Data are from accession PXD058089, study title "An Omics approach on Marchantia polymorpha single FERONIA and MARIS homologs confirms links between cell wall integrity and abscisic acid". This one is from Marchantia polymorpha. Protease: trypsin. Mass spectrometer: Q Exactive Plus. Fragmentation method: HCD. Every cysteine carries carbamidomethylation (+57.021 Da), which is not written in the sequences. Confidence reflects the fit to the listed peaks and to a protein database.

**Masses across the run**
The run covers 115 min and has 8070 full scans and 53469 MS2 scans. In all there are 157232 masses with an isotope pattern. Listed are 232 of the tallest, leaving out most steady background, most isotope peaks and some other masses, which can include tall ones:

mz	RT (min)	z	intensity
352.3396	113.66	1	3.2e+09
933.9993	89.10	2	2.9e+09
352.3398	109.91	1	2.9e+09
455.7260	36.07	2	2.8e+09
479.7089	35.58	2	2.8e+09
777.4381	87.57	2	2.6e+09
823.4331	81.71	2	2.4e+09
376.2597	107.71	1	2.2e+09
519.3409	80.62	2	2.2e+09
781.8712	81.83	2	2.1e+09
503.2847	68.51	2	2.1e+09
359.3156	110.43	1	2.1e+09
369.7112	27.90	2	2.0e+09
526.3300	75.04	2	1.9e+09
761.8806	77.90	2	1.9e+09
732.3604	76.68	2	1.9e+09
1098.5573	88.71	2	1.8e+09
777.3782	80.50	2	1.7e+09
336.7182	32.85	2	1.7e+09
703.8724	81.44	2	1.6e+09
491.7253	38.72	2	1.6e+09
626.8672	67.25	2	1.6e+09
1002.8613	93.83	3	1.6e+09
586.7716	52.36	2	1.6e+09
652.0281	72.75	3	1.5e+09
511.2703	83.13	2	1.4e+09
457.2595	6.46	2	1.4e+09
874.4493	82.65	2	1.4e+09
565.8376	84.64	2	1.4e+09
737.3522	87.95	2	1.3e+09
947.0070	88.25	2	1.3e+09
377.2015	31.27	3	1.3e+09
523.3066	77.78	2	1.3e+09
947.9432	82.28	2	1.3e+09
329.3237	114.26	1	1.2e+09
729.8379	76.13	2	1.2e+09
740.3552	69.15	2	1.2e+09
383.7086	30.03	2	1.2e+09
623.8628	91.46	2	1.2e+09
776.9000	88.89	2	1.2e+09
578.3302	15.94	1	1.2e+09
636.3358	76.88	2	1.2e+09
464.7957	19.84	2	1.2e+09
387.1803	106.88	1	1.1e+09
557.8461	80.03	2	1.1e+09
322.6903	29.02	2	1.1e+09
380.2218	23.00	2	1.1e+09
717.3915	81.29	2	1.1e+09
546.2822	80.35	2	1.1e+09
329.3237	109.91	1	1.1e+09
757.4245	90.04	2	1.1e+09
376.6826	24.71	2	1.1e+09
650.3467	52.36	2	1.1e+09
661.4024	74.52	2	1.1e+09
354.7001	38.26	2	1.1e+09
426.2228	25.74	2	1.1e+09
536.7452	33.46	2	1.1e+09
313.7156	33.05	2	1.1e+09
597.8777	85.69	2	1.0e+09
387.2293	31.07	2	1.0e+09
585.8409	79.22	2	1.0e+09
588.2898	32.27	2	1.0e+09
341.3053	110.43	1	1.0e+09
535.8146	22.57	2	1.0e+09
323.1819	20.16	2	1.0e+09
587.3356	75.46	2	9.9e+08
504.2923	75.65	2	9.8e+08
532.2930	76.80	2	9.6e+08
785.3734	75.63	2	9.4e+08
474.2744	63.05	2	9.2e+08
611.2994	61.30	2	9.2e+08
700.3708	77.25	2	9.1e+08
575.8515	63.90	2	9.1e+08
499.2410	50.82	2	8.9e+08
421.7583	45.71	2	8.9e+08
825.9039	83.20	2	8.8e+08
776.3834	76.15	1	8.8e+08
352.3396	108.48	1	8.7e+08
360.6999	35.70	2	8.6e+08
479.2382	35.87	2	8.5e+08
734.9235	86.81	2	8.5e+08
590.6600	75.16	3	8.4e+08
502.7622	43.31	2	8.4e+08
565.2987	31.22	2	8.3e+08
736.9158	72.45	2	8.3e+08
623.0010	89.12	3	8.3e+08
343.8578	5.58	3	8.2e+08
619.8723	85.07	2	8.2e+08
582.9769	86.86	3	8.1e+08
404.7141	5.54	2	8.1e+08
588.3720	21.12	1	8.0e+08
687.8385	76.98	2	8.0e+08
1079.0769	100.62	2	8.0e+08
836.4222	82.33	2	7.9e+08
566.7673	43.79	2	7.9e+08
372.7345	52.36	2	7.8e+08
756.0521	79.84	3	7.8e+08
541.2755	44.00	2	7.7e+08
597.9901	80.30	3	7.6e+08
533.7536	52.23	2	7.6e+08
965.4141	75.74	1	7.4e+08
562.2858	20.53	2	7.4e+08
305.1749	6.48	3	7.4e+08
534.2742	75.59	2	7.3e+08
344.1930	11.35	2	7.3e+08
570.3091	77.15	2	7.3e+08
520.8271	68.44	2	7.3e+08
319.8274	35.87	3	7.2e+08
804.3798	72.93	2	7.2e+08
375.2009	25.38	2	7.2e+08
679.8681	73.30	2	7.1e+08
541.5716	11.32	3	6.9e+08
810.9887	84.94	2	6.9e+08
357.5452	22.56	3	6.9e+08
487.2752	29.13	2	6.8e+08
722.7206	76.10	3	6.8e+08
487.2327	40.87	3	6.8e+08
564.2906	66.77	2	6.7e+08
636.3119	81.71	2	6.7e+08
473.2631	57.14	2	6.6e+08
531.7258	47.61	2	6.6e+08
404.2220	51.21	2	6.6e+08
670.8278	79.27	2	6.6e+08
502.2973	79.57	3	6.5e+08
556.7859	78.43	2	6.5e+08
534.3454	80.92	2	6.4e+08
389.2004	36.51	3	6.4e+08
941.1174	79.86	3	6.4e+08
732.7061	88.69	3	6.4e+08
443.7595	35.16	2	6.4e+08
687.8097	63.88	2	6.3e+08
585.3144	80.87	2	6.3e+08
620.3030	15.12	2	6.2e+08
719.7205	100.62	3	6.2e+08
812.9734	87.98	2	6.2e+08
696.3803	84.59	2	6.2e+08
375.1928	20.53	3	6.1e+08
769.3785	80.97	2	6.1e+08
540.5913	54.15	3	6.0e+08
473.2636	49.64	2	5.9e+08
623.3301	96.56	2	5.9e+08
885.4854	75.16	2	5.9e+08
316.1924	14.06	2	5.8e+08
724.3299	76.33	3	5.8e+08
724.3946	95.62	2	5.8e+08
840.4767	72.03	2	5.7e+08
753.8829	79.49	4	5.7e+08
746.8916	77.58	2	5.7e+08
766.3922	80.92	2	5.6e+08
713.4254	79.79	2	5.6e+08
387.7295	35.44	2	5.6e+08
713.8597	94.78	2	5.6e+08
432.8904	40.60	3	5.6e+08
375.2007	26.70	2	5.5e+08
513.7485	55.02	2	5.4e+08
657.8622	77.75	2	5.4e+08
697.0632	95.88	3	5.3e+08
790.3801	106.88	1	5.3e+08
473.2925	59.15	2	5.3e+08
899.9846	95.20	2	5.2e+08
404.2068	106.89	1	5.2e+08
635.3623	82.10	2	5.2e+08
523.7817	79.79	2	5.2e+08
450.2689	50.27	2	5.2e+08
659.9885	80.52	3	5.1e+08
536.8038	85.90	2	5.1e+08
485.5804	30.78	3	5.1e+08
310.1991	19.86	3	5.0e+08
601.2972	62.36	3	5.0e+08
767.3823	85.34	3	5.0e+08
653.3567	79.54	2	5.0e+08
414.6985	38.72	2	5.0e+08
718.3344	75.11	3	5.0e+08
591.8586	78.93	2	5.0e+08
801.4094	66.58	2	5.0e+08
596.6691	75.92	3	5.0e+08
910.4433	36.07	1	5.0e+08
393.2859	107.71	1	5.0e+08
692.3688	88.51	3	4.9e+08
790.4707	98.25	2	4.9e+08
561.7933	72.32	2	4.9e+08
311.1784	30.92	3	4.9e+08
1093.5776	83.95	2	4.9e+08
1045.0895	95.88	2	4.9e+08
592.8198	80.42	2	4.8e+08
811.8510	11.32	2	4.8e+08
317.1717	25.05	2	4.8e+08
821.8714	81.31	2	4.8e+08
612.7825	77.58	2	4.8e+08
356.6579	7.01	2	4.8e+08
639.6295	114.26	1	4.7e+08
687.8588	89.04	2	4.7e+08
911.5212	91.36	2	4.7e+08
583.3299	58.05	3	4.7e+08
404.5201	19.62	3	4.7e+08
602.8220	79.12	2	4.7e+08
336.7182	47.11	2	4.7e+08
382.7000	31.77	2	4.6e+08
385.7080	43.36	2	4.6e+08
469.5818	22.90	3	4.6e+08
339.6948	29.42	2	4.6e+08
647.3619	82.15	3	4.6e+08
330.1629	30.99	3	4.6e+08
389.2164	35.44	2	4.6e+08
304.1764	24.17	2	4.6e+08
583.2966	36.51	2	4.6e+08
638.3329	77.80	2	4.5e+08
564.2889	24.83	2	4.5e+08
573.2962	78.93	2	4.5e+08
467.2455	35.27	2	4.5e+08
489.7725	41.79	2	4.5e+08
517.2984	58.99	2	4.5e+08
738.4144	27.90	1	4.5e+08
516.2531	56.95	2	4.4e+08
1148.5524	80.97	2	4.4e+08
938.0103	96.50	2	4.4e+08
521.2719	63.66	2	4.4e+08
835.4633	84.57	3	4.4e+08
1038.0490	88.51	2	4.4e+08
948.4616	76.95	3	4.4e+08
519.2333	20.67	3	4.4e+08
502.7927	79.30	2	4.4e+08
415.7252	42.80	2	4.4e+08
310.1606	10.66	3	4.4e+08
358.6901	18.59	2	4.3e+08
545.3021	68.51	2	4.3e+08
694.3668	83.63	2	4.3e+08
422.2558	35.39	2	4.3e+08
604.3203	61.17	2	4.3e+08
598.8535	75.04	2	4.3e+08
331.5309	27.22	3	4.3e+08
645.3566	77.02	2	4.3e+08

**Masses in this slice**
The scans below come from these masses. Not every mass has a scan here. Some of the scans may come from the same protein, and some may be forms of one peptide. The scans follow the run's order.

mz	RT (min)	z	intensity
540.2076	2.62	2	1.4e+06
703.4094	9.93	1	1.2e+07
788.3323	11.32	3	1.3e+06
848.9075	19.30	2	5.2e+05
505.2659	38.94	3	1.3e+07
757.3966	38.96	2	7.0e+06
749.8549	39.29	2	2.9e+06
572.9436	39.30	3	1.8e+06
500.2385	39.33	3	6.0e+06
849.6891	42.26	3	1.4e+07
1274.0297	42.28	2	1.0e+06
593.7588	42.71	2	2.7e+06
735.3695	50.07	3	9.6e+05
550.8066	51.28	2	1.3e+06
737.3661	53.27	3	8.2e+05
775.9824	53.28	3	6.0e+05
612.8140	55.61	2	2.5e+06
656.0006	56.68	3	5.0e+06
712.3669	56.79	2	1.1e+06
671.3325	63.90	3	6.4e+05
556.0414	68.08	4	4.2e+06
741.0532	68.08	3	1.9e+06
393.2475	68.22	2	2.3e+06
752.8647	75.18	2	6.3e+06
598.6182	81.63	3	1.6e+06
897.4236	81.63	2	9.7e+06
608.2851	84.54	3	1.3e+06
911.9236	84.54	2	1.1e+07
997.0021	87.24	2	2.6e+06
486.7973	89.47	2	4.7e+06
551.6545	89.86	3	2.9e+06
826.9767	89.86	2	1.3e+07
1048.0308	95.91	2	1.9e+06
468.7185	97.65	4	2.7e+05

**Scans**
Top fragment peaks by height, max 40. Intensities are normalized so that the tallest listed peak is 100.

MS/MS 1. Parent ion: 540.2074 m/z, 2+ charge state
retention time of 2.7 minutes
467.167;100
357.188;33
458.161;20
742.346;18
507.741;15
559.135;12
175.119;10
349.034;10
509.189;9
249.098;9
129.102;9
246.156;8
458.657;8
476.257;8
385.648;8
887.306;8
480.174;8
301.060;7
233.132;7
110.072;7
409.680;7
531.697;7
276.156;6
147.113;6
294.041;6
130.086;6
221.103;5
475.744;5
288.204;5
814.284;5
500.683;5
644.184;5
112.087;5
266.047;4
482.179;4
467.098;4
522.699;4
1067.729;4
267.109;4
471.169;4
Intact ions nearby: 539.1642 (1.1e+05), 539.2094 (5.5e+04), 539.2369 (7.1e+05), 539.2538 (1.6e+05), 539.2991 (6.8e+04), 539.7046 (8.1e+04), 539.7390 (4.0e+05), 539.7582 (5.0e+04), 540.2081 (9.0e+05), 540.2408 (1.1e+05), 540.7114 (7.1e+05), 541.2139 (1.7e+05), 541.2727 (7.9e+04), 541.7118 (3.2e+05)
Fragment annotation: -
Possible peptides: no peptide assigned

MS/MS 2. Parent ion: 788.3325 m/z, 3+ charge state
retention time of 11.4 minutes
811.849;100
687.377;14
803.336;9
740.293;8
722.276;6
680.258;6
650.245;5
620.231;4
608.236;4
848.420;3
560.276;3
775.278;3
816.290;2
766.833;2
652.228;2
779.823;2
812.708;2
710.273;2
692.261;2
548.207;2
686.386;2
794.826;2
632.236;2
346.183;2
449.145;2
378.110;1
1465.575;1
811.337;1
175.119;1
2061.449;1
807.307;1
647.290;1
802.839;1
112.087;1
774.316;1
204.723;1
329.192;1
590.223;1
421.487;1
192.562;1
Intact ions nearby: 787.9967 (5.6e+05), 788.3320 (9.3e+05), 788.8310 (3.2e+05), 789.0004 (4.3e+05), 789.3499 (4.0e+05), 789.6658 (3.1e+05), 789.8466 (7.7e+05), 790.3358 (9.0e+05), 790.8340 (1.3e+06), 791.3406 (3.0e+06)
Fragment annotation: -
Possible peptides: unknown

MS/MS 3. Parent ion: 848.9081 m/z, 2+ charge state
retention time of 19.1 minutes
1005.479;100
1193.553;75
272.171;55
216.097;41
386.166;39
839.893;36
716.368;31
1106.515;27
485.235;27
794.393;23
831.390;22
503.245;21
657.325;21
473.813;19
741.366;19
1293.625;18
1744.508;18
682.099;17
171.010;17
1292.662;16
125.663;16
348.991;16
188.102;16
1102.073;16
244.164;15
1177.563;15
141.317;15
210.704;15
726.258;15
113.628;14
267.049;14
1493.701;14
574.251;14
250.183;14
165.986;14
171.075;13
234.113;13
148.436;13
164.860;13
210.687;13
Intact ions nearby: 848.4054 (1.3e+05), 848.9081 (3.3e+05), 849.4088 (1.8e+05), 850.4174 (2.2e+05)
Fragment annotation:
272.171: y2 +PR
657.325: y5 +QQE
794.393: y6 +H
1005.479: y8 +PN
1106.515: y9 +T
1193.553: y10 +S
216.097: b2 +NT
503.245: b5 +STV
386.166: b4-H2O
485.235: b5-H2O
188.102: a2
839.893: precursor-NH3²⁺
Possible peptides:
1. NTSTVSTPNHQQEPR as its M+1 isotope (0.99)
Source protein: Gag1-like clamp domain-containing protein (AXG93_3102s1370, A0A176W8A1)

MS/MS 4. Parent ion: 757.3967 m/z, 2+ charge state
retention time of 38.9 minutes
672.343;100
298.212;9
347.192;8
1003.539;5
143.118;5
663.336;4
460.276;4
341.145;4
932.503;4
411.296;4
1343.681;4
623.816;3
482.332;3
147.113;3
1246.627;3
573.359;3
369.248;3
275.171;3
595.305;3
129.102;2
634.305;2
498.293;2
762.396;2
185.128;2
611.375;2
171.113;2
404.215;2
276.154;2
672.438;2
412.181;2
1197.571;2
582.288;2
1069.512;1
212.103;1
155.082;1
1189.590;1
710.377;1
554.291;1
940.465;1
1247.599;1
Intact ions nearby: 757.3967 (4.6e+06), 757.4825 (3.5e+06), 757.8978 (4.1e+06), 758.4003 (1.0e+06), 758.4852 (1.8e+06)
Fragment annotation:
147.113: y1 +K
275.171: y3 +GA
404.215: y4 +E
634.305: y6 +TE
762.396: y7 +K
932.503: y9 +GL
1003.539: y10 +A
595.305: y12²⁺ +GE
1246.627: y13 +G
623.816: y13²⁺
1343.681: y14 +P
672.343: y14²⁺
171.113: b2 +GL
582.288: b7
129.102: y1-H2O
663.336: y14-H2O²⁺
143.118: a2
554.291: a7
155.082: internal-PG
212.103: internal-PGG
341.145: internal-PGGE
412.181: internal-PGGEA
Possible peptides:
1. GLPGGEAGLKTEEGAK (0.99)
Source protein: Uncharacterized protein (AXG93_1420s1060, A0A176VXY1)

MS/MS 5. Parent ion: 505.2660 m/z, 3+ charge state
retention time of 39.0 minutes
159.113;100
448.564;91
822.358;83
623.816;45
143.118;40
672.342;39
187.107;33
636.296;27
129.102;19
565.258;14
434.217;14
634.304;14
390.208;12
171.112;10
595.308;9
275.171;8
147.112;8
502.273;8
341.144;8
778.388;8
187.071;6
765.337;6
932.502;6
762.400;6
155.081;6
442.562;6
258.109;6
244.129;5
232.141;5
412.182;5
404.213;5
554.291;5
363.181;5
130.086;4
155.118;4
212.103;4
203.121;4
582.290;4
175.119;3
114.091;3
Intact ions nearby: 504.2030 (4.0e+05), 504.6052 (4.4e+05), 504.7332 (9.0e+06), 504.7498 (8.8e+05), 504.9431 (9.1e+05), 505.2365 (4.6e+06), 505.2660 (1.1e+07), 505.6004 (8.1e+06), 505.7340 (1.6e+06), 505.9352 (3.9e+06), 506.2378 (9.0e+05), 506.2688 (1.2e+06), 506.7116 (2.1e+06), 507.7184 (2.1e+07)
Same neutral mass as scan 4, at another charge and at about the same time. Shared peaks include that scan's y3, y4, y6, y7, y9, y12²⁺, y13²⁺ and y14²⁺.
Fragment annotation:
147.112: y1 +K
275.171: y3 +GA
404.213: y4 +E
634.304: y6 +TE
762.400: y7 +K
932.502: y9 +GL
502.273: y10²⁺ +A
595.308: y12²⁺ +GE
623.816: y13²⁺ +G
672.342: y14²⁺ +P
448.564: y14³⁺
171.112: b2 +GL
582.290: b7
129.102: y1-H2O
130.086: y1-NH3
143.118: a2
554.291: a7
212.103: internal-PGG
258.109: internal-GEA
341.144: internal-PGGE
412.182: internal-PGGEA
Possible peptides:
1. GLPGGEAGLKTEEGAK (0.99)
Source protein: Uncharacterized protein (AXG93_1420s1060, A0A176VXY1)

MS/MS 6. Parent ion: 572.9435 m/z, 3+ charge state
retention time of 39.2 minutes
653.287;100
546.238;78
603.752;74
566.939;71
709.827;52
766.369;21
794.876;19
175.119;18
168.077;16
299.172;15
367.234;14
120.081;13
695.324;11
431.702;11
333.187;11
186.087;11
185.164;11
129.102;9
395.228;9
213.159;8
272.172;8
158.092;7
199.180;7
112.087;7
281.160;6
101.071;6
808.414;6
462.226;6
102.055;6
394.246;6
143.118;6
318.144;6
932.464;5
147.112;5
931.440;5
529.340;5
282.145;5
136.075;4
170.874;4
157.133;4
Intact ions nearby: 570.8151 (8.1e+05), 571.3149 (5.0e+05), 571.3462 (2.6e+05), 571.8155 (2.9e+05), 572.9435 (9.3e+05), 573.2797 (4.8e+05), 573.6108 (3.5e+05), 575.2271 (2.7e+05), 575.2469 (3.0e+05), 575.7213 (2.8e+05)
Fragment annotation:
175.119: y1 +R
333.187: y3 +GT
462.226: y4 +E
431.702: y7²⁺ +RDE
546.238: y10²⁺ +GGD
603.752: y11²⁺ +D
653.287: y12²⁺ +V
709.827: y13²⁺ +I
766.369: y14²⁺ +L
794.876: y15²⁺ +G
186.087: b2 +QG
299.172: b3 +L
168.077: b2-H2O
281.160: b3-H2O
282.145: b3-NH3
394.246: b4-H2O
395.228: b4-NH3
101.071: a1
158.092: a2
566.939: precursor-H2O³⁺
185.164: internal-IV-CO
213.159: internal-IV
102.055: imm. E
112.087: imm. R-NH3
Possible peptides:
1. QGLIVDGGDRDEEGTR (0.99)
Source protein: AUGMIN subunit 7 (AXG93_3102s1180, A0A176WA45)

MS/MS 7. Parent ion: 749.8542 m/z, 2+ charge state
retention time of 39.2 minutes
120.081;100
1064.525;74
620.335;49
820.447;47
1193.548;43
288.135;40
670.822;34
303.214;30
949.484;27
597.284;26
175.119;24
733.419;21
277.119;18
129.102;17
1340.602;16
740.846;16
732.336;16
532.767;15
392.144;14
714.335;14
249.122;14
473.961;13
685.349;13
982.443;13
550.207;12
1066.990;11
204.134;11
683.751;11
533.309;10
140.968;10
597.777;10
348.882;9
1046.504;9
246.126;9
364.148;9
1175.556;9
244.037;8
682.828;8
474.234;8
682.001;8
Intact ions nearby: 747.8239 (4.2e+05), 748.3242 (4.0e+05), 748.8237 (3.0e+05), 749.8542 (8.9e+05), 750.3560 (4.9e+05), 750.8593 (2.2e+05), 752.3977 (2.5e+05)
Fragment annotation:
175.119: y1 +R
303.214: y2 +K
533.309: y4 +TE
620.335: y5 +S
733.419: y6 +L
820.447: y7 +S
949.484: y8 +E
1064.525: y9 +D
532.767: y9²⁺
1193.548: y10 +E
597.284: y10²⁺
670.822: y11²⁺ +F
714.335: y12²⁺ +S
550.207: b5
1046.504: y9-H2O
1175.556: y10-H2O
288.135: b3-H2O
740.846: precursor-H2O²⁺
249.122: internal-FE-CO
277.119: internal-FE
364.148: internal-SFE
392.144: internal-FED
120.081: imm. F
Possible peptides:
1. ASFEDESLSTEKR (0.99)
Source protein: Uncharacterized protein (AXG93_115s1320, A0A176W7J3)

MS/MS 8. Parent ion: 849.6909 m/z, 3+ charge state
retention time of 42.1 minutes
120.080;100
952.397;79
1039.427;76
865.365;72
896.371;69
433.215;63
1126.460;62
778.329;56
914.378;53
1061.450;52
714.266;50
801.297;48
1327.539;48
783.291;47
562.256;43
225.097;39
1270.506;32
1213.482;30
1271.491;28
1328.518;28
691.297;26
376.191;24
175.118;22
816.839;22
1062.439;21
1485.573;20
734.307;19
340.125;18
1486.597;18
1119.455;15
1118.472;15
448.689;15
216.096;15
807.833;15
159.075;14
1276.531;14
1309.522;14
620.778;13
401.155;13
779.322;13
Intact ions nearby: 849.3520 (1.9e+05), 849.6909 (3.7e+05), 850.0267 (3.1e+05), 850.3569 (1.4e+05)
Fragment annotation:
175.118: y1 +R
376.191: y4 +GSG
433.215: y5 +G
562.256: y6 +E
691.297: y7 +E
778.329: y8 +S
865.365: y9 +S
952.397: y10 +S
1039.427: y11 +S
1126.460: y12 +S
1213.482: y13 +S
1270.506: y14 +G
1327.539: y15 +G
816.839: y18²⁺ +FGT
225.097: b2 +SH
340.125: b3 +D
714.266: b7
801.297: b8 +S
401.155: b8²⁺
914.378: b9 +I
1061.450: b10 +F
1118.472: b11 +G
1276.531: b13 +TG
1309.522: y15-H2O
734.307: y17-H2O²⁺
807.833: y18-H2O²⁺
783.291: b8-H2O
896.371: b9-H2O
448.689: b9-H2O²⁺
159.075: internal-GT
216.096: internal-GTG
120.080: imm. F
Possible peptides:
1. SHDTSGESIFGTGGSSSSSSEEGGSGR as its M+1 isotope (0.99)
Source protein: Mitochondrial import inner membrane translocase subunit TIM23 (AXG93_2550s1530, A0A176VLL0)

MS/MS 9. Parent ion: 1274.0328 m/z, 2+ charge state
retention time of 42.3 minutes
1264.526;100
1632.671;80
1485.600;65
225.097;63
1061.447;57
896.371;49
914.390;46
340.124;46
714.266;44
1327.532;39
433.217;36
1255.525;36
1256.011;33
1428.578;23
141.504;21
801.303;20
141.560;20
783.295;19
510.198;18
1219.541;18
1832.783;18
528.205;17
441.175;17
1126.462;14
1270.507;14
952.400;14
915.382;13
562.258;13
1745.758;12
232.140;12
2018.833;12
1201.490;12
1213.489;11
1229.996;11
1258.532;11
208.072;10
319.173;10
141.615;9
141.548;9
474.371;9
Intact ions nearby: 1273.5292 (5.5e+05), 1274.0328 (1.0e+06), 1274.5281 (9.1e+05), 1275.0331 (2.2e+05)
Fragment annotation:
232.140: y2 +GR
319.173: y3 +S
433.217: y5 +GG
562.258: y6 +E
952.400: y10
1126.462: y12 +SS
1213.489: y13 +S
1270.507: y14 +G
1327.532: y15 +G
1428.578: y16 +T
1485.600: y17 +G
1632.671: y18 +F
1745.758: y19 +I
1832.783: y20 +S
2018.833: y22 +GE
1229.996: y26²⁺
225.097: b2 +SH
340.124: b3 +D
441.175: b4 +T
528.205: b5 +S
714.266: b7 +GE
801.303: b8 +S
914.390: b9 +I
1061.447: b10 +F
1219.541: b12 +GT
510.198: b5-H2O
783.295: b8-H2O
896.371: b9-H2O
1201.490: b12-H2O
1258.532: b13-H2O
1264.526: precursor-H2O²⁺
Possible peptides:
1. SHDTSGESIFGTGGSSSSSSEEGGSGR as its M+1 isotope (0.99)
Source protein: Mitochondrial import inner membrane translocase subunit TIM23 (AXG93_2550s1530, A0A176VLL0)

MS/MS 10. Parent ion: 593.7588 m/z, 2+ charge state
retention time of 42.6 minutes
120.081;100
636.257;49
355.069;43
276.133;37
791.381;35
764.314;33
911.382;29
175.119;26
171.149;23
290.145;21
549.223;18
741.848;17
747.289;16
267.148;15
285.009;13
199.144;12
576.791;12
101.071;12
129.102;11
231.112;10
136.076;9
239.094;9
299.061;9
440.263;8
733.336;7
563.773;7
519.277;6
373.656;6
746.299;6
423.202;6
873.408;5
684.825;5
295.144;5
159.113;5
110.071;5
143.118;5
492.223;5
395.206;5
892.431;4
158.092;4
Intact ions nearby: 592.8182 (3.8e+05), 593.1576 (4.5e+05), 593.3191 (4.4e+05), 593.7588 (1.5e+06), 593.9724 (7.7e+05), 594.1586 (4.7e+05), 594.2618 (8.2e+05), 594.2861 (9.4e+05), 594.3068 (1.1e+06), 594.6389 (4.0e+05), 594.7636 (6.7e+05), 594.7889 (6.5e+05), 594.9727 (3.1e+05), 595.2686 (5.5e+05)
Fragment annotation:
175.119: y1 +R
290.145: y2 +D
549.223: y5 +GSD
636.257: y6 +S
764.314: y7 +Q
911.382: y8 +F
276.133: b3 +GAF
423.202: b4 +F
158.092: y1-NH3
746.299: y7-H2O
747.289: y7-NH3
373.656: y7-H2O²⁺
101.071: a2
395.206: a4
267.148: internal-FF-CO
295.144: internal-FF
120.081: imm. F
Possible peptides:
1. GAFFQSGSDDR (0.99)
Source protein: Micro-fibrillar-associated protein 1 C-terminal domain-containing protein (AXG93_1864s1410, A0A176WR54)

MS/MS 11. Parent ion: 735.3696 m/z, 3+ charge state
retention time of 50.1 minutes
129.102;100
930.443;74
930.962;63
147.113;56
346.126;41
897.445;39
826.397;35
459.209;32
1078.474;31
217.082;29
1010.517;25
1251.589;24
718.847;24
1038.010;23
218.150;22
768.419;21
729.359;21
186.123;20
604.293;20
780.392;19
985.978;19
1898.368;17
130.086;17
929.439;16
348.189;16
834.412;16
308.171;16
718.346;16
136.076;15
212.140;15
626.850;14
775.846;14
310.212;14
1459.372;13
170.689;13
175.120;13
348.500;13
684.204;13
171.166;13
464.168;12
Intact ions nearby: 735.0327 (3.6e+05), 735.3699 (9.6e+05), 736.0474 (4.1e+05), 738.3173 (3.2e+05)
Fragment annotation:
147.113: y1 +K
604.293: y5
834.412: y7 +VM
1078.474: y9 +DE
718.346: y13²⁺
775.846: y14²⁺ +D
930.443: y17²⁺ +PLV
1038.010: y19²⁺ +SQ
768.419: b7
129.102: y1-H2O
130.086: y1-NH3
459.209: y4-NH3
985.978: y18-NH3²⁺
729.359: precursor-NH3³⁺
310.212: internal-PLV
718.847: y13²⁺ 13C
Possible peptides:
1. KSQPLVDTAGKDEVMQEAEK as its M+1 isotope (0.90)
Source protein: MBD domain-containing protein (AXG93_3102s1610, A0A176W8J5)

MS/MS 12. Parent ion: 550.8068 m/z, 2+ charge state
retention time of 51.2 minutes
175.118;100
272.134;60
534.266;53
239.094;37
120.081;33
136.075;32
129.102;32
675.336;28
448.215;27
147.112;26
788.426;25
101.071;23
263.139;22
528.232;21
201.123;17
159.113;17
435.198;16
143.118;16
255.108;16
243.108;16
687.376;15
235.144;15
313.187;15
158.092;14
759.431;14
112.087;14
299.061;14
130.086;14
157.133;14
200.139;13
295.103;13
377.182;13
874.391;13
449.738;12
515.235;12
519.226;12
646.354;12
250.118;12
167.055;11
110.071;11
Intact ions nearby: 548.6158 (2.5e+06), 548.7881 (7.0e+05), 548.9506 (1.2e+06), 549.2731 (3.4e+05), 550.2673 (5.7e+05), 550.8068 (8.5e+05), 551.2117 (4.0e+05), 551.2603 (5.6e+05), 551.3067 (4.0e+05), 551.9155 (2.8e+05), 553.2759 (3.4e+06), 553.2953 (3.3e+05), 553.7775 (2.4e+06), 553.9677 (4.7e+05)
Fragment annotation:
175.118: y1 +R
448.215: y4 +GSE
675.336: y6 +NI
788.426: y7 +L
313.187: b3 +LAQ
158.092: y1-NH3
449.738: y8-H2O²⁺
157.133: a2
101.071: imm. Q
112.087: imm. R-NH3
Possible peptides:
1. LAQLNIGSER (0.90)
Source protein: Kinesin motor domain-containing protein (AXG93_93s1190, A0A176WS84)

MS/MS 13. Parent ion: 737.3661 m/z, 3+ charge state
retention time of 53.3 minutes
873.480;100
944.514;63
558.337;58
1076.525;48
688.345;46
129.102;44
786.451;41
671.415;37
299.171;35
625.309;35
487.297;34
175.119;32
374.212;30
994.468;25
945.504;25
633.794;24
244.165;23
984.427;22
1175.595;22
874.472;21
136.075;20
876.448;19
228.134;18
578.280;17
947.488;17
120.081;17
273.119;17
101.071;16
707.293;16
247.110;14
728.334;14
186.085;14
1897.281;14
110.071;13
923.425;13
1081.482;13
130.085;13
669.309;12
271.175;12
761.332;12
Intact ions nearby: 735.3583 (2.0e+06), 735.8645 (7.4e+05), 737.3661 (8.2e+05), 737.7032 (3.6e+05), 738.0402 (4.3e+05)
Fragment annotation:
175.119: y1 +R
374.212: y3 +QA
487.297: y4 +I
558.337: y5 +A
671.415: y6 +I
786.451: y7 +D
873.480: y8 +S
944.514: y9 +A
247.110: b2 +VM(ox)
625.309: b5 +IHQ
923.425: b9
994.468: b10 +A
633.794: b13²⁺ +SGQ
669.309: b14²⁺ +A
761.332: b16-H2O²⁺
186.085: internal-GQ
273.119: internal-SGQ
101.071: imm. Q
110.071: imm. H
Possible peptides:
1. VM(ox)IHQPSGGASGQASDIAIQAR (0.90)
Source protein: ATP-dependent Clp protease proteolytic subunit (Mp_5g24510, A0AAF6BLU8)

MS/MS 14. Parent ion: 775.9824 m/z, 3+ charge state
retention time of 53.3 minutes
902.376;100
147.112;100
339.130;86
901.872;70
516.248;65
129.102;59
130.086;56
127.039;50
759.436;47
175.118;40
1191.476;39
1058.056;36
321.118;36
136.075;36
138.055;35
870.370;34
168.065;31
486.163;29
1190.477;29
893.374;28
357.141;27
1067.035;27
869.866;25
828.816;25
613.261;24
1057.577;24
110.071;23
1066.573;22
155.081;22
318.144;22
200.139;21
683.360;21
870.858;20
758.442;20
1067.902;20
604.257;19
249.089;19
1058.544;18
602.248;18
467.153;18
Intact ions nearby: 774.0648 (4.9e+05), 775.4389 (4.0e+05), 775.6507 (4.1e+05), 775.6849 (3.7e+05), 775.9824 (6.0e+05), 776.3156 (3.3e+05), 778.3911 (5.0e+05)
Fragment annotation: -
Possible peptides: unknown

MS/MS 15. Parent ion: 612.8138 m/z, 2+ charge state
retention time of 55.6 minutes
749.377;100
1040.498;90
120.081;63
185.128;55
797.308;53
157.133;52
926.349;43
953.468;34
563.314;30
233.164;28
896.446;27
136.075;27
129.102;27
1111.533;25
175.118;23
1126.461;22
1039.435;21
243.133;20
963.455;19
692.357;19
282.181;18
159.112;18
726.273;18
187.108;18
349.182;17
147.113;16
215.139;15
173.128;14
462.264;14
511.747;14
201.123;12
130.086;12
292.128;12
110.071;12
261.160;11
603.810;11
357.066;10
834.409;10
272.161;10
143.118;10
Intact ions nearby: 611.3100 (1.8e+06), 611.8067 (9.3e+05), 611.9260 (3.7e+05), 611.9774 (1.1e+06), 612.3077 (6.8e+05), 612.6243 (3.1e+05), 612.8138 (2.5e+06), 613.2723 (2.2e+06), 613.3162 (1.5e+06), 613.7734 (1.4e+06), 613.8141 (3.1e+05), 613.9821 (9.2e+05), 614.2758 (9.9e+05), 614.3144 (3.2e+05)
Fragment annotation:
175.118: y1 +R
349.182: y3 +SS
462.264: y4 +L
563.314: y5 +T
692.357: y6 +E
749.377: y7 +G
896.446: y8 +F
953.468: y9 +G
1040.498: y10 +S
1111.533: y11 +A
185.128: b2 +LA
272.161: b3 +S
511.747: y10-H2O²⁺
157.133: a2
603.810: precursor-H2O²⁺
173.128: internal-LS-CO
201.123: internal-LS
215.139: internal-TL
292.128: internal-SGF
120.081: imm. F
Possible peptides:
1. LASGFGETLSSR (0.99)
Source protein: Rhodanese domain-containing protein (AXG93_3017s1180, A0A176WGH2)

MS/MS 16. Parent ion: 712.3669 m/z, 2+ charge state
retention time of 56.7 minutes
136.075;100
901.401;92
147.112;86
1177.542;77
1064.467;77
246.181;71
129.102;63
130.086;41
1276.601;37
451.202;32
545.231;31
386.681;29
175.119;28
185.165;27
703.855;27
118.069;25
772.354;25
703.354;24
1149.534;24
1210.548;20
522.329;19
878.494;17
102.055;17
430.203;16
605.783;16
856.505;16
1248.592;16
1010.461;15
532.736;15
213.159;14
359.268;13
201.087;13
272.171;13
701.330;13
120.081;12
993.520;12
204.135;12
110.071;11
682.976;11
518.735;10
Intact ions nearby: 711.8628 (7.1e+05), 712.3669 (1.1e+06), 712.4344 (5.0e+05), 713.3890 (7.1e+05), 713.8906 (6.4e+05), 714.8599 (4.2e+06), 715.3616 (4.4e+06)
Fragment annotation:
147.112: y1 +K
246.181: y2 +V
359.268: y3 +L
522.329: y4 +Y
878.494: y8
993.520: y9 +D
430.203: b4
545.231: b5 +D
701.330: b7 +GV
772.354: b8 +A
386.681: b8²⁺
901.401: b9 +E
451.202: b9²⁺
1064.467: b10 +Y
532.736: b10²⁺
1177.542: b11 +L
1276.601: b12 +V
129.102: y1-H2O
130.086: y1-NH3
1248.592: y12-H2O
703.354: precursor-NH3²⁺
185.165: internal-LV-CO
201.087: internal-AE
213.159: internal-LV
102.055: imm. E
136.075: imm. Y
703.855: precursor-NH3²⁺ 13C
Possible peptides:
1. RTGDDGVAEYLVK as its M+1 isotope (0.99)
Source protein: Chromo domain-containing protein (AXG93_1474s1010, A0A176WCS3)

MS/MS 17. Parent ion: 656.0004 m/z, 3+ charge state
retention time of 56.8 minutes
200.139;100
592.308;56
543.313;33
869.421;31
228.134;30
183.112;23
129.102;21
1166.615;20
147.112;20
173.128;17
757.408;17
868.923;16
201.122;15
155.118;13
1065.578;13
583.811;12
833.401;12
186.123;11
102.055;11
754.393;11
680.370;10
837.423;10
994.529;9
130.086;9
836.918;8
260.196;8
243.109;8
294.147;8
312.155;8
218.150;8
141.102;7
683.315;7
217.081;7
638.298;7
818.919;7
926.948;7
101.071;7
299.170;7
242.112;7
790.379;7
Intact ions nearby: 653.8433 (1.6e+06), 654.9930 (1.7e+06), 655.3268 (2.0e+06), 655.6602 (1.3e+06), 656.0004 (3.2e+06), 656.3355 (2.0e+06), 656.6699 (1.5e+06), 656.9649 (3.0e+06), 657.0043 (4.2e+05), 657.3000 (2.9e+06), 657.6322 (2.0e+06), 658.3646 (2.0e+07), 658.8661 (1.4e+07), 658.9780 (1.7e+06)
Fragment annotation:
147.112: y1 +K
260.196: y2 +I
543.313: y5 +PGE
680.370: y6 +H
994.529: y9 +NSL
1065.578: y10 +A
1166.615: y11 +T
583.811: y11²⁺
754.393: y15²⁺
818.919: y16²⁺ +E
926.948: y18²⁺ +SE
201.122: b2 +LS
129.102: y1-H2O
130.086: y1-NH3
183.112: b2-H2O
312.155: b3-H2O
173.128: a2
243.109: internal-GAN
102.055: imm. E
Possible peptides:
1. LSEEGANVTANSLHPGEIK (0.99)
Source protein: Uncharacterized protein (AXG93_230s1050, A0A176WPY4)

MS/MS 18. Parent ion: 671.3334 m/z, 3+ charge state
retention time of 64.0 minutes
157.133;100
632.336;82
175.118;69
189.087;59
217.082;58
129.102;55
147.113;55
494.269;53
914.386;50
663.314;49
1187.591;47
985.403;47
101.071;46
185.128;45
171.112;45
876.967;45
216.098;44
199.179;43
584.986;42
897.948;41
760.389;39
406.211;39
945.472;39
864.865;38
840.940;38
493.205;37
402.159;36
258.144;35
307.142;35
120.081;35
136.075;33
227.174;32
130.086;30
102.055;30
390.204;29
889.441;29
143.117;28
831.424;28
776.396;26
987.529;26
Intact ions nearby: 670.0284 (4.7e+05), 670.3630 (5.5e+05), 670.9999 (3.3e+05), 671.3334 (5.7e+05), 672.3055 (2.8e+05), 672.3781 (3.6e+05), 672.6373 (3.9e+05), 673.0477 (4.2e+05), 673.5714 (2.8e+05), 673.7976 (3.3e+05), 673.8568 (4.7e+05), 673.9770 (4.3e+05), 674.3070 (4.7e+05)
Fragment annotation:
175.118: y1 +R
390.204: y3 +SQ
632.336: y5 +LE
760.389: y6 +Q
831.424: y7 +A
945.472: y8 +N
1187.591: y10 +EL
840.940: y15²⁺
897.948: y16²⁺ +N
217.082: b2 +SE
402.159: b4 +NA
889.441: y16-NH3²⁺
189.087: a2
101.071: imm. Q
102.055: imm. E
Possible peptides:
1. SENAALTHELNAQLESQR as its M+1 isotope (0.99)
Source protein: Kinesin motor domain-containing protein (AXG93_93s1190, A0A176WS84)

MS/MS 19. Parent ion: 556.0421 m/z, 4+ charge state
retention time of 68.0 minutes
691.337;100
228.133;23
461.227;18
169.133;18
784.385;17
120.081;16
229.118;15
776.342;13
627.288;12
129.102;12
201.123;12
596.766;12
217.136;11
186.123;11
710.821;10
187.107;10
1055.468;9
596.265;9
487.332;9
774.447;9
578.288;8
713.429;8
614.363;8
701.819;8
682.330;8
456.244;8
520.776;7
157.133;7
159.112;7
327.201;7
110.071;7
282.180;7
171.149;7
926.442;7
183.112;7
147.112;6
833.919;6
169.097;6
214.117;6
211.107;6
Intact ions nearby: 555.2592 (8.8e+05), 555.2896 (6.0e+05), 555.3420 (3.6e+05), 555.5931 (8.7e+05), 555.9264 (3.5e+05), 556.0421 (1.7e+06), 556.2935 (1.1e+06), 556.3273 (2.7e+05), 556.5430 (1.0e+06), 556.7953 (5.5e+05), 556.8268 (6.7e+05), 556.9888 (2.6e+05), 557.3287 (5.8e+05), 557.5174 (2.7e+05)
Fragment annotation:
147.112: y1 +K
487.332: y4 +ALR
774.447: y7 +TAD
520.776: y9²⁺ +HE
578.288: y10²⁺ +D
691.337: y12²⁺ +PE
461.227: y12³⁺
784.385: y14²⁺ +SV
833.919: y15²⁺ +V
228.133: b2 +LN
327.201: b3 +V
456.244: b4 +E
129.102: y1-H2O
682.330: y12-H2O²⁺
211.107: b2-NH3
159.112: internal-VS-CO
169.097: internal-VS-H2O
186.123: internal-NV-CO
187.107: internal-VS
201.123: internal-VE-CO
214.117: internal-NV
229.118: internal-VE
110.071: imm. H
Possible peptides:
1. LNVEVVSVPEDHETADALRK (0.99)
Source protein: Translation initiation factor eIF2B subunit gamma (AXG93_3833s1210, A0A176VLP8)

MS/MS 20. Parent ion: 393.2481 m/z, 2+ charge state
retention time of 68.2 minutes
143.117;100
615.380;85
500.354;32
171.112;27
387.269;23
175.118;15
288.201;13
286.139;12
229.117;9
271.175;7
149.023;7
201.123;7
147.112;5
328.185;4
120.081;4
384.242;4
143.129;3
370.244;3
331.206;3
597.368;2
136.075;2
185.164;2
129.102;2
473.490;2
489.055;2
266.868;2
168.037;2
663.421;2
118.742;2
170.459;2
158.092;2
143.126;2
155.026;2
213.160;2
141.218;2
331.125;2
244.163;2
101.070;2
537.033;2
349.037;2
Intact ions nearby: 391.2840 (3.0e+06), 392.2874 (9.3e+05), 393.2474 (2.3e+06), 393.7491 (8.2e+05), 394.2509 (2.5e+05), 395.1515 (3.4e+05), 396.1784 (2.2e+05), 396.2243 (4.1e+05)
Fragment annotation:
175.118: y1 +R
288.201: y2 +I
387.269: y3 +V
500.354: y4 +L
615.380: y5 +D
171.112: b2 +GL
286.139: b3 +D
158.092: y1-NH3
271.175: y2-NH3
370.244: y3-NH3
597.368: y5-H2O
143.117: a2
384.242: precursor-H2O²⁺
185.164: internal-LV-CO
201.123: internal-LD-CO
213.160: internal-LV
229.117: internal-LD
328.185: internal-DLV
Possible peptides:
1. GLDLVIR (0.99)
Source protein: Cryptochrome DASH (AXG93_1200s1540, A0A176WLW5)

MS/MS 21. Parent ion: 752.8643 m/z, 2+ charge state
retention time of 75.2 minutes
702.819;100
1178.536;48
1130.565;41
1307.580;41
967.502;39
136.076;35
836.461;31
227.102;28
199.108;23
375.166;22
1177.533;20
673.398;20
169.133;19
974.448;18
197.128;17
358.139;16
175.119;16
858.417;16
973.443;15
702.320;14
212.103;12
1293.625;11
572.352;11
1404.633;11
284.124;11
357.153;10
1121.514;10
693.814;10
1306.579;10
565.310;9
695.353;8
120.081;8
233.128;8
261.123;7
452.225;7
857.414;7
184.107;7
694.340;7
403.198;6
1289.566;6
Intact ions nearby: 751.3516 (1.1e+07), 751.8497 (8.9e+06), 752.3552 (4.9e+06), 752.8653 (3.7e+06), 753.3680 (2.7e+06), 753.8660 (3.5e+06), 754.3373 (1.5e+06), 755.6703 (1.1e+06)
Fragment annotation:
175.119: y1 +R
572.352: y5
673.398: y6 +T
836.461: y7 +Y
967.502: y8 +M
1130.565: y9 +Y
1293.625: y10 +Y
212.103: b2 +NP
375.166: b3 +Y
357.153: b3-H2O
358.139: b3-NH3
184.107: a2
136.076: imm. Y
Possible peptides:
1. NPYYMYTGIVQR (0.99)
Source protein: Uncharacterized protein (AXG93_1420s1060, A0A176VXY1)

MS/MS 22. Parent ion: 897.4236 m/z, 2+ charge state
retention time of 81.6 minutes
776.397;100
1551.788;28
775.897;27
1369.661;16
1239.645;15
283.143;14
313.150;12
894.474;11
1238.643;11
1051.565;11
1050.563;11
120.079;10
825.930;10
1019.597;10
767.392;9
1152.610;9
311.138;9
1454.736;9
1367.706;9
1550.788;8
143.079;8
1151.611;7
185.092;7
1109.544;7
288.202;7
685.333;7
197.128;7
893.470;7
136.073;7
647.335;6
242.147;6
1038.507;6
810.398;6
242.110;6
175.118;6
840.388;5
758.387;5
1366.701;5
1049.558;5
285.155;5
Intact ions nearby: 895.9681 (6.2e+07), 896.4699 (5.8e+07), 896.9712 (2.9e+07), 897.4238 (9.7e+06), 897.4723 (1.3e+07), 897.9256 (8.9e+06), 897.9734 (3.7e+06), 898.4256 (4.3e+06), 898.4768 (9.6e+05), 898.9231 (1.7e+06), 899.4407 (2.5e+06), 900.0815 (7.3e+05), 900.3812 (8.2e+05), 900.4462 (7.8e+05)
Fragment annotation:
647.335: y6
810.398: y7 +Y
1038.507: y9 +DL
1109.544: y10 +A
1369.661: y12 +PY
685.333: y12²⁺
311.138: b2 +FY
283.143: a2
120.079: imm. F
136.073: imm. Y
Possible peptides:
1. FYNPYADLYGQSDLK (0.90)
Source protein: Mitochondrial import inner membrane translocase subunit TIM23 (AXG93_2550s1530, A0A176VLL0)

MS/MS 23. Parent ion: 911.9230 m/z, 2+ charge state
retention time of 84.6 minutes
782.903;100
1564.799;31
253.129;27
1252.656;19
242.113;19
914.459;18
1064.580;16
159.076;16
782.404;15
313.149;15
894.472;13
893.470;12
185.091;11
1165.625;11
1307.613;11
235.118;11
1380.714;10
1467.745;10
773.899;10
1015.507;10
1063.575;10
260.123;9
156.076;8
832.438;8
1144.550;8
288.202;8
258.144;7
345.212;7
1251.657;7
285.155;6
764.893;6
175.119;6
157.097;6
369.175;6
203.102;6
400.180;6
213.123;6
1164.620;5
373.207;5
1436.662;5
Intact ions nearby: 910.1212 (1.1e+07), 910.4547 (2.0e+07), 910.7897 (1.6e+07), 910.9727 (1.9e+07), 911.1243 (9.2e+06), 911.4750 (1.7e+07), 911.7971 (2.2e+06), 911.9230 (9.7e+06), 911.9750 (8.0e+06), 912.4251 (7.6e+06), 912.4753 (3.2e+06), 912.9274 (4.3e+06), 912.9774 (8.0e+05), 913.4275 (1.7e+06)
Fragment annotation:
175.119: y1 +R
914.459: y7
1015.507: y8 +T
1144.550: y9 +E
1307.613: y10 +Y
1436.662: y11 +E
369.175: b4-H2O
Possible peptides:
1. DVTAEYETPWWQAAR (0.90)
Source protein: Chromo domain-containing protein (AXG93_1474s1010, A0A176WCS3)
Probable second peptide in the scan: SAVPSGASTGIYEALELR, charge 2, m/z 910.97; its peaks: b2 159.076, b3 258.144, y2 288.202, y7 893.470, y9 1063.575, y10 1164.620, y11 1251.657

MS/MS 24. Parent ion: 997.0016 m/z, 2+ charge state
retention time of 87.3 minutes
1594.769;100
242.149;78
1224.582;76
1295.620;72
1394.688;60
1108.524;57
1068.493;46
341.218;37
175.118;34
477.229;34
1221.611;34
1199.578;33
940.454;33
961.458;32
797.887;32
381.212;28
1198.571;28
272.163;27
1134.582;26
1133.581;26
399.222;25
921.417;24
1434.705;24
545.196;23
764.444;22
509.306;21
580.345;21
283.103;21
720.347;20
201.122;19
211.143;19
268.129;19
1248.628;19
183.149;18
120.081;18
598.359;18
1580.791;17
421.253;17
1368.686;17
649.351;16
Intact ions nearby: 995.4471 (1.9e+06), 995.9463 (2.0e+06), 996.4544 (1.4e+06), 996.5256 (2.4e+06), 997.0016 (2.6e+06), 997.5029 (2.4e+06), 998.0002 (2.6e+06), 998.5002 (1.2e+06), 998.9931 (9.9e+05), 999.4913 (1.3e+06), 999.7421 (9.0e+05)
Fragment annotation:
175.118: y1 +R
961.458: y8
1108.524: y9 +F
1221.611: y10 +L
1368.686: y11 +F
1594.769: y13 +PE
797.887: y13²⁺
940.454: y16²⁺ +PST
211.143: b2 +LP
399.222: b4 +ST
1133.581: b10
381.212: b4-H2O
183.149: a2
120.081: imm. F
1134.582: b10 13C
Possible peptides:
1. LPSTPEFLFTEEEAVQR (0.99)
Source protein: Mitochondrial import inner membrane translocase subunit TIM23 (AXG93_2550s1530, A0A176VLL0)
Probable second peptide in the scan: IQVASVVAGVFSNSGVSENK, charge 2, m/z 996.52; its peaks: b2 242.149, b3 341.218, y4 477.229, y7 720.347, y10 1068.493, y12 1224.582, y13 1295.620, y14 1394.688, y16 1580.791

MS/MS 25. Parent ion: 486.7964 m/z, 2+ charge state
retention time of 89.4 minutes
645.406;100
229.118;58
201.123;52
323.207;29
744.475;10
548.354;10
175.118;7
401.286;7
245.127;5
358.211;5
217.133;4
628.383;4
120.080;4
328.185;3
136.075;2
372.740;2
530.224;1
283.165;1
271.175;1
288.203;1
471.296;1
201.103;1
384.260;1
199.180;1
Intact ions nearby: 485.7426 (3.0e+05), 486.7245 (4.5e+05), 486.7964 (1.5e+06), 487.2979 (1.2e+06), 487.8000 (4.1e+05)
Fragment annotation:
175.118: y1 +R
288.203: y2 +I
401.286: y3 +L
548.354: y4 +F
645.406: y5 +P
323.207: y5²⁺
744.475: y6 +V
372.740: y6²⁺
229.118: b2 +DL
328.185: b3 +V
271.175: y2-NH3
384.260: y3-NH3
628.383: y5-NH3
201.123: a2
217.133: internal-PF-CO
245.127: internal-PF
358.211: internal-PFL
471.296: internal-PFLI
120.080: imm. F
Possible peptides:
1. DLVPFLIR (0.99)
Source protein: Translation initiation factor eIF2B subunit gamma (AXG93_3833s1210, A0A176VLP8)

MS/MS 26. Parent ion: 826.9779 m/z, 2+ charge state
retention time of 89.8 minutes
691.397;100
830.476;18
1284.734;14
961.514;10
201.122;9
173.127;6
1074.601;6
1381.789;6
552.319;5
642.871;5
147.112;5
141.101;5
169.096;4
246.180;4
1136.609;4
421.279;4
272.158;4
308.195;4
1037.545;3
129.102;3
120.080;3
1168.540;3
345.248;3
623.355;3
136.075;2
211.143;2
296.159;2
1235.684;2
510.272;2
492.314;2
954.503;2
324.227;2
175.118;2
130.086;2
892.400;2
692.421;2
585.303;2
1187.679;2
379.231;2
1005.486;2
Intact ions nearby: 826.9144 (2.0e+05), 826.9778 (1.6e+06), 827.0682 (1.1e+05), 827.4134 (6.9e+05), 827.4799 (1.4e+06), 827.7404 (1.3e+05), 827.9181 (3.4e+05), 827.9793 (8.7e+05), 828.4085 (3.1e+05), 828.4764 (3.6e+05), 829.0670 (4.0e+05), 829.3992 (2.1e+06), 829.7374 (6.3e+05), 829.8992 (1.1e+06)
Fragment annotation:
147.112: y1 +K
246.180: y2 +V
345.248: y3 +V
830.476: y8
961.514: y9 +M
1074.601: y10 +L
1187.679: y11 +L
1284.734: y12 +P
642.871: y12²⁺
1381.789: y13 +P
691.397: y13²⁺
201.122: b2 +TV
272.158: b3 +A
129.102: y1-H2O
130.086: y1-NH3
173.127: a2
141.101: internal-AP-CO
169.096: internal-AP
211.143: internal-PL
308.195: internal-PPL
324.227: internal-PLL
379.231: internal-APPL
421.279: internal-PPLL
552.319: internal-PPLLM
585.303: internal-PGMTVV
Possible peptides:
1. TVAPPLLMPGMTVVVK (0.99)
Source protein: Uncharacterized protein (AXG93_1420s1060, A0A176VXY1)

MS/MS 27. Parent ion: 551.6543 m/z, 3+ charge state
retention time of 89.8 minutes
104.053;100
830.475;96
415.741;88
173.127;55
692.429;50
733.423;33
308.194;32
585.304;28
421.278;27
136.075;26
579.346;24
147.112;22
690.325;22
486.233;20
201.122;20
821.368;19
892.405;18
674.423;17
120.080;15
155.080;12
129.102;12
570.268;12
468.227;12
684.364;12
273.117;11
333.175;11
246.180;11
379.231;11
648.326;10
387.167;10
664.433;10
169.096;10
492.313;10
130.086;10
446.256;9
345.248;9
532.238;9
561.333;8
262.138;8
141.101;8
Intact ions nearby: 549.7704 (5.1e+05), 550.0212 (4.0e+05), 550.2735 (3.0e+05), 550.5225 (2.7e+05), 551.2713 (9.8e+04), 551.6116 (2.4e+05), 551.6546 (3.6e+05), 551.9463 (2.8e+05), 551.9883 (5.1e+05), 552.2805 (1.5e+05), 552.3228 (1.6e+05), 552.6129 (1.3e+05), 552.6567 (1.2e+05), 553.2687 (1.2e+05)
The same neutral mass as scan 26, at another charge and at about the same time. Recurring here: scan 26's b2, y1, y2, y3 and y8.
Fragment annotation:
147.112: y1 +K
246.180: y2 +V
345.248: y3 +V
173.127: y3²⁺
733.423: y7
830.475: y8 +P
415.741: y8²⁺
201.122: b2 +TV
579.346: b6
692.429: b7 +L
129.102: y1-H2O
130.086: y1-NH3
561.333: b6-H2O
674.423: b7-H2O
664.433: a7
141.101: internal-AP-CO
155.080: internal-PG
169.096: internal-AP
308.194: internal-PPL
379.231: internal-APPL
387.167: internal-PGMT
421.278: internal-PPLL
486.233: internal-PGMTV
585.304: internal-PGMTVV
104.053: imm. M
Possible peptides:
1. TVAPPLLMPGMTVVVK (0.99)
Source protein: Uncharacterized protein (AXG93_1420s1060, A0A176VXY1)
Probable second peptide in the scan: VSNALYLAMDELADK, charge 3, m/z 551.61; its peaks: y2 262.138, y3 333.175, y4 446.256, y6 690.325, y7 821.368, y8 892.405

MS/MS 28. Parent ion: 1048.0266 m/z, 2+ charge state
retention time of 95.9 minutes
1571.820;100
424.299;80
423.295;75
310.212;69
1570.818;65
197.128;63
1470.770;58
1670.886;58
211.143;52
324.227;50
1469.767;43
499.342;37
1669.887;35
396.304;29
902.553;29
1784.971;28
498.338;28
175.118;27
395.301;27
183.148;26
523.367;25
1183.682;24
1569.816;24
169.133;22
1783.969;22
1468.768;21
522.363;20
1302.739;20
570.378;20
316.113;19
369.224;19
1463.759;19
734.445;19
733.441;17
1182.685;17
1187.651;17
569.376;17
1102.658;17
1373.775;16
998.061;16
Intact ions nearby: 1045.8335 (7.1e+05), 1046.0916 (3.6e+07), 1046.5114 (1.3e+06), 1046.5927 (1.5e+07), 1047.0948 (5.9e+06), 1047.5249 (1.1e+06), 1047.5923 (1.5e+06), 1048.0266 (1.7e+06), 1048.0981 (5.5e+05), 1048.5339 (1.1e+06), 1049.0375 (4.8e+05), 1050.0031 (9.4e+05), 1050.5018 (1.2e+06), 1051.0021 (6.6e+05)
Fragment annotation:
1187.651: y10
1463.759: y12 +FE
Possible peptides:
1. ALDEAMFETVEVEQILEK as its M+1 isotope (0.55)
Source protein: Chromo domain-containing protein (AXG93_1474s1010, A0A176WCS3), if the peptide is right

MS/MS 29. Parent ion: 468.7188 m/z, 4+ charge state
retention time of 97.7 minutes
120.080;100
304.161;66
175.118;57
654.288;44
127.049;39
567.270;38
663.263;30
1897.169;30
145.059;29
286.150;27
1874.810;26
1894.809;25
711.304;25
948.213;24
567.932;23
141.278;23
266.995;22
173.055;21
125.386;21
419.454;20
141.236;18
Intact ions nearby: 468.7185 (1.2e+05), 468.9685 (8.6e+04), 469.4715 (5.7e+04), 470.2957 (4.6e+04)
Fragment annotation: -
Possible peptides: no reliable match

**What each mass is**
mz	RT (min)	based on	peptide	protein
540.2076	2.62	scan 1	unlabelled	-
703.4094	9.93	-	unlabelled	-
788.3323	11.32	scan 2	unlabelled	-
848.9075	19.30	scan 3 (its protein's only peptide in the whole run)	NTSTVSTPNHQQEPR as its M+1 isotope	Gag1-like clamp domain-containing protein (A0A176W8A1) (rests on one peptide)
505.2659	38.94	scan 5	GLPGGEAGLKTEEGAK	Uncharacterized protein (A0A176VXY1)
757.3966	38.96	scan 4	GLPGGEAGLKTEEGAK	Uncharacterized protein (A0A176VXY1)
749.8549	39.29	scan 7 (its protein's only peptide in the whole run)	ASFEDESLSTEKR	Uncharacterized protein (A0A176W7J3) (rests on one peptide)
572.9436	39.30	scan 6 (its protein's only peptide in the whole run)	QGLIVDGGDRDEEGTR	AUGMIN subunit 7 (A0A176WA45) (rests on one peptide)
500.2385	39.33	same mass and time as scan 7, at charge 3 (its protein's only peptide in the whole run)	ASFEDESLSTEKR	Uncharacterized protein (A0A176W7J3) (rests on one peptide)
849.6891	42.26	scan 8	SHDTSGESIFGTGGSSSSSSEEGGSGR as its M+1 isotope	Mitochondrial import inner membrane translocase subunit TIM23 (A0A176VLL0)
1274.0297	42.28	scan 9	SHDTSGESIFGTGGSSSSSSEEGGSGR as its M+1 isotope	Mitochondrial import inner membrane translocase subunit TIM23 (A0A176VLL0)
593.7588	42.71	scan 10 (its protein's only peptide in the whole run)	GAFFQSGSDDR	Micro-fibrillar-associated protein 1 C-terminal domain-containing protein (A0A176WR54) (rests on one peptide)
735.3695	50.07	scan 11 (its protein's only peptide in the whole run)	KSQPLVDTAGKDEVMQEAEK as its M+1 isotope	MBD domain-containing protein (A0A176W8J5) (rests on one peptide)
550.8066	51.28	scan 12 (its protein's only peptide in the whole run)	LAQLNIGSER	Kinesin motor domain-containing protein (A0A176WS84) (rests on one peptide)
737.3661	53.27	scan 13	VM(ox)IHQPSGGASGQASDIAIQAR	ATP-dependent Clp protease proteolytic subunit (A0AAF6BLU8)
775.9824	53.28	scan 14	unlabelled	-
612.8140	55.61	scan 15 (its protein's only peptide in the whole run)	LASGFGETLSSR	Rhodanese domain-containing protein (A0A176WGH2) (rests on one peptide)
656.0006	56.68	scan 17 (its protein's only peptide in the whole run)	LSEEGANVTANSLHPGEIK	Uncharacterized protein (A0A176WPY4) (rests on one peptide)
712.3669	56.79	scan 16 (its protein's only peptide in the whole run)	RTGDDGVAEYLVK as its M+1 isotope	Chromo domain-containing protein (A0A176WCS3) (rests on one peptide)
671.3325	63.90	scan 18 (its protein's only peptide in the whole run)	SENAALTHELNAQLESQR as its M+1 isotope	Kinesin motor domain-containing protein (A0A176WS84) (rests on one peptide)
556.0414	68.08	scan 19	LNVEVVSVPEDHETADALRK	Translation initiation factor eIF2B subunit gamma (A0A176VLP8)
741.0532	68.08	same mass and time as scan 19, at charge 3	LNVEVVSVPEDHETADALRK	Translation initiation factor eIF2B subunit gamma (A0A176VLP8)
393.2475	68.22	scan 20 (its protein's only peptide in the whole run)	GLDLVIR	Cryptochrome DASH (A0A176WLW5) (rests on one peptide)
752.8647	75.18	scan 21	NPYYMYTGIVQR	Uncharacterized protein (A0A176VXY1)
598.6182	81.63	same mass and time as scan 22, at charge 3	FYNPYADLYGQSDLK	Mitochondrial import inner membrane translocase subunit TIM23 (A0A176VLL0)
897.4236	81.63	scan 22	FYNPYADLYGQSDLK	Mitochondrial import inner membrane translocase subunit TIM23 (A0A176VLL0)
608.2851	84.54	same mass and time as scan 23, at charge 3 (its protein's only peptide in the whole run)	DVTAEYETPWWQAAR	Chromo domain-containing protein (A0A176WCS3) (rests on one peptide)
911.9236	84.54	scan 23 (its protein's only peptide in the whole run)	DVTAEYETPWWQAAR	Chromo domain-containing protein (A0A176WCS3) (rests on one peptide)
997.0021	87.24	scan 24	LPSTPEFLFTEEEAVQR	Mitochondrial import inner membrane translocase subunit TIM23 (A0A176VLL0)
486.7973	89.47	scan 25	DLVPFLIR	Translation initiation factor eIF2B subunit gamma (A0A176VLP8)
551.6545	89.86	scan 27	TVAPPLLMPGMTVVVK	Uncharacterized protein (A0A176VXY1)
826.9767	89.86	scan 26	TVAPPLLMPGMTVVVK	Uncharacterized protein (A0A176VXY1)
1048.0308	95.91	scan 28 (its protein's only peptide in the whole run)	ALDEAMFETVEVEQILEK as its M+1 isotope (uncertain)	Chromo domain-containing protein (A0A176WCS3), if the peptide is right (rests on one peptide)
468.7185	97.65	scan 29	unlabelled	-

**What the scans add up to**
- Scans 4, 5, 21, 26 and 27: 3 peptides of Uncharacterized protein (AXG93_1420s1060, A0A176VXY1). These scans cover residues 75-90, 172-187 and 191-202 of its 253 residues.
- Scans 8, 9, 22 and 24: 3 peptides of Mitochondrial import inner membrane translocase subunit TIM23 (AXG93_2550s1530, A0A176VLL0). These scans cover residues 126-167 and 175-191 of its 326 residues.
- Scans 12 and 18: 2 peptides of Kinesin motor domain-containing protein (AXG93_93s1190, A0A176WS84). These scans cover residues 627-644 and 739-748 of its 1818 residues.
- Scans 16 and 23: 2 peptides of Chromo domain-containing protein (AXG93_1474s1010, A0A176WCS3). These scans cover residues 168-182 and 327-339 of its 420 residues. Scan 28 may belong here too.
- Scans 19 and 25: 2 peptides of Translation initiation factor eIF2B subunit gamma (AXG93_3833s1210, A0A176VLP8). These scans cover residues 82-101 and 241-248 of its 461 residues.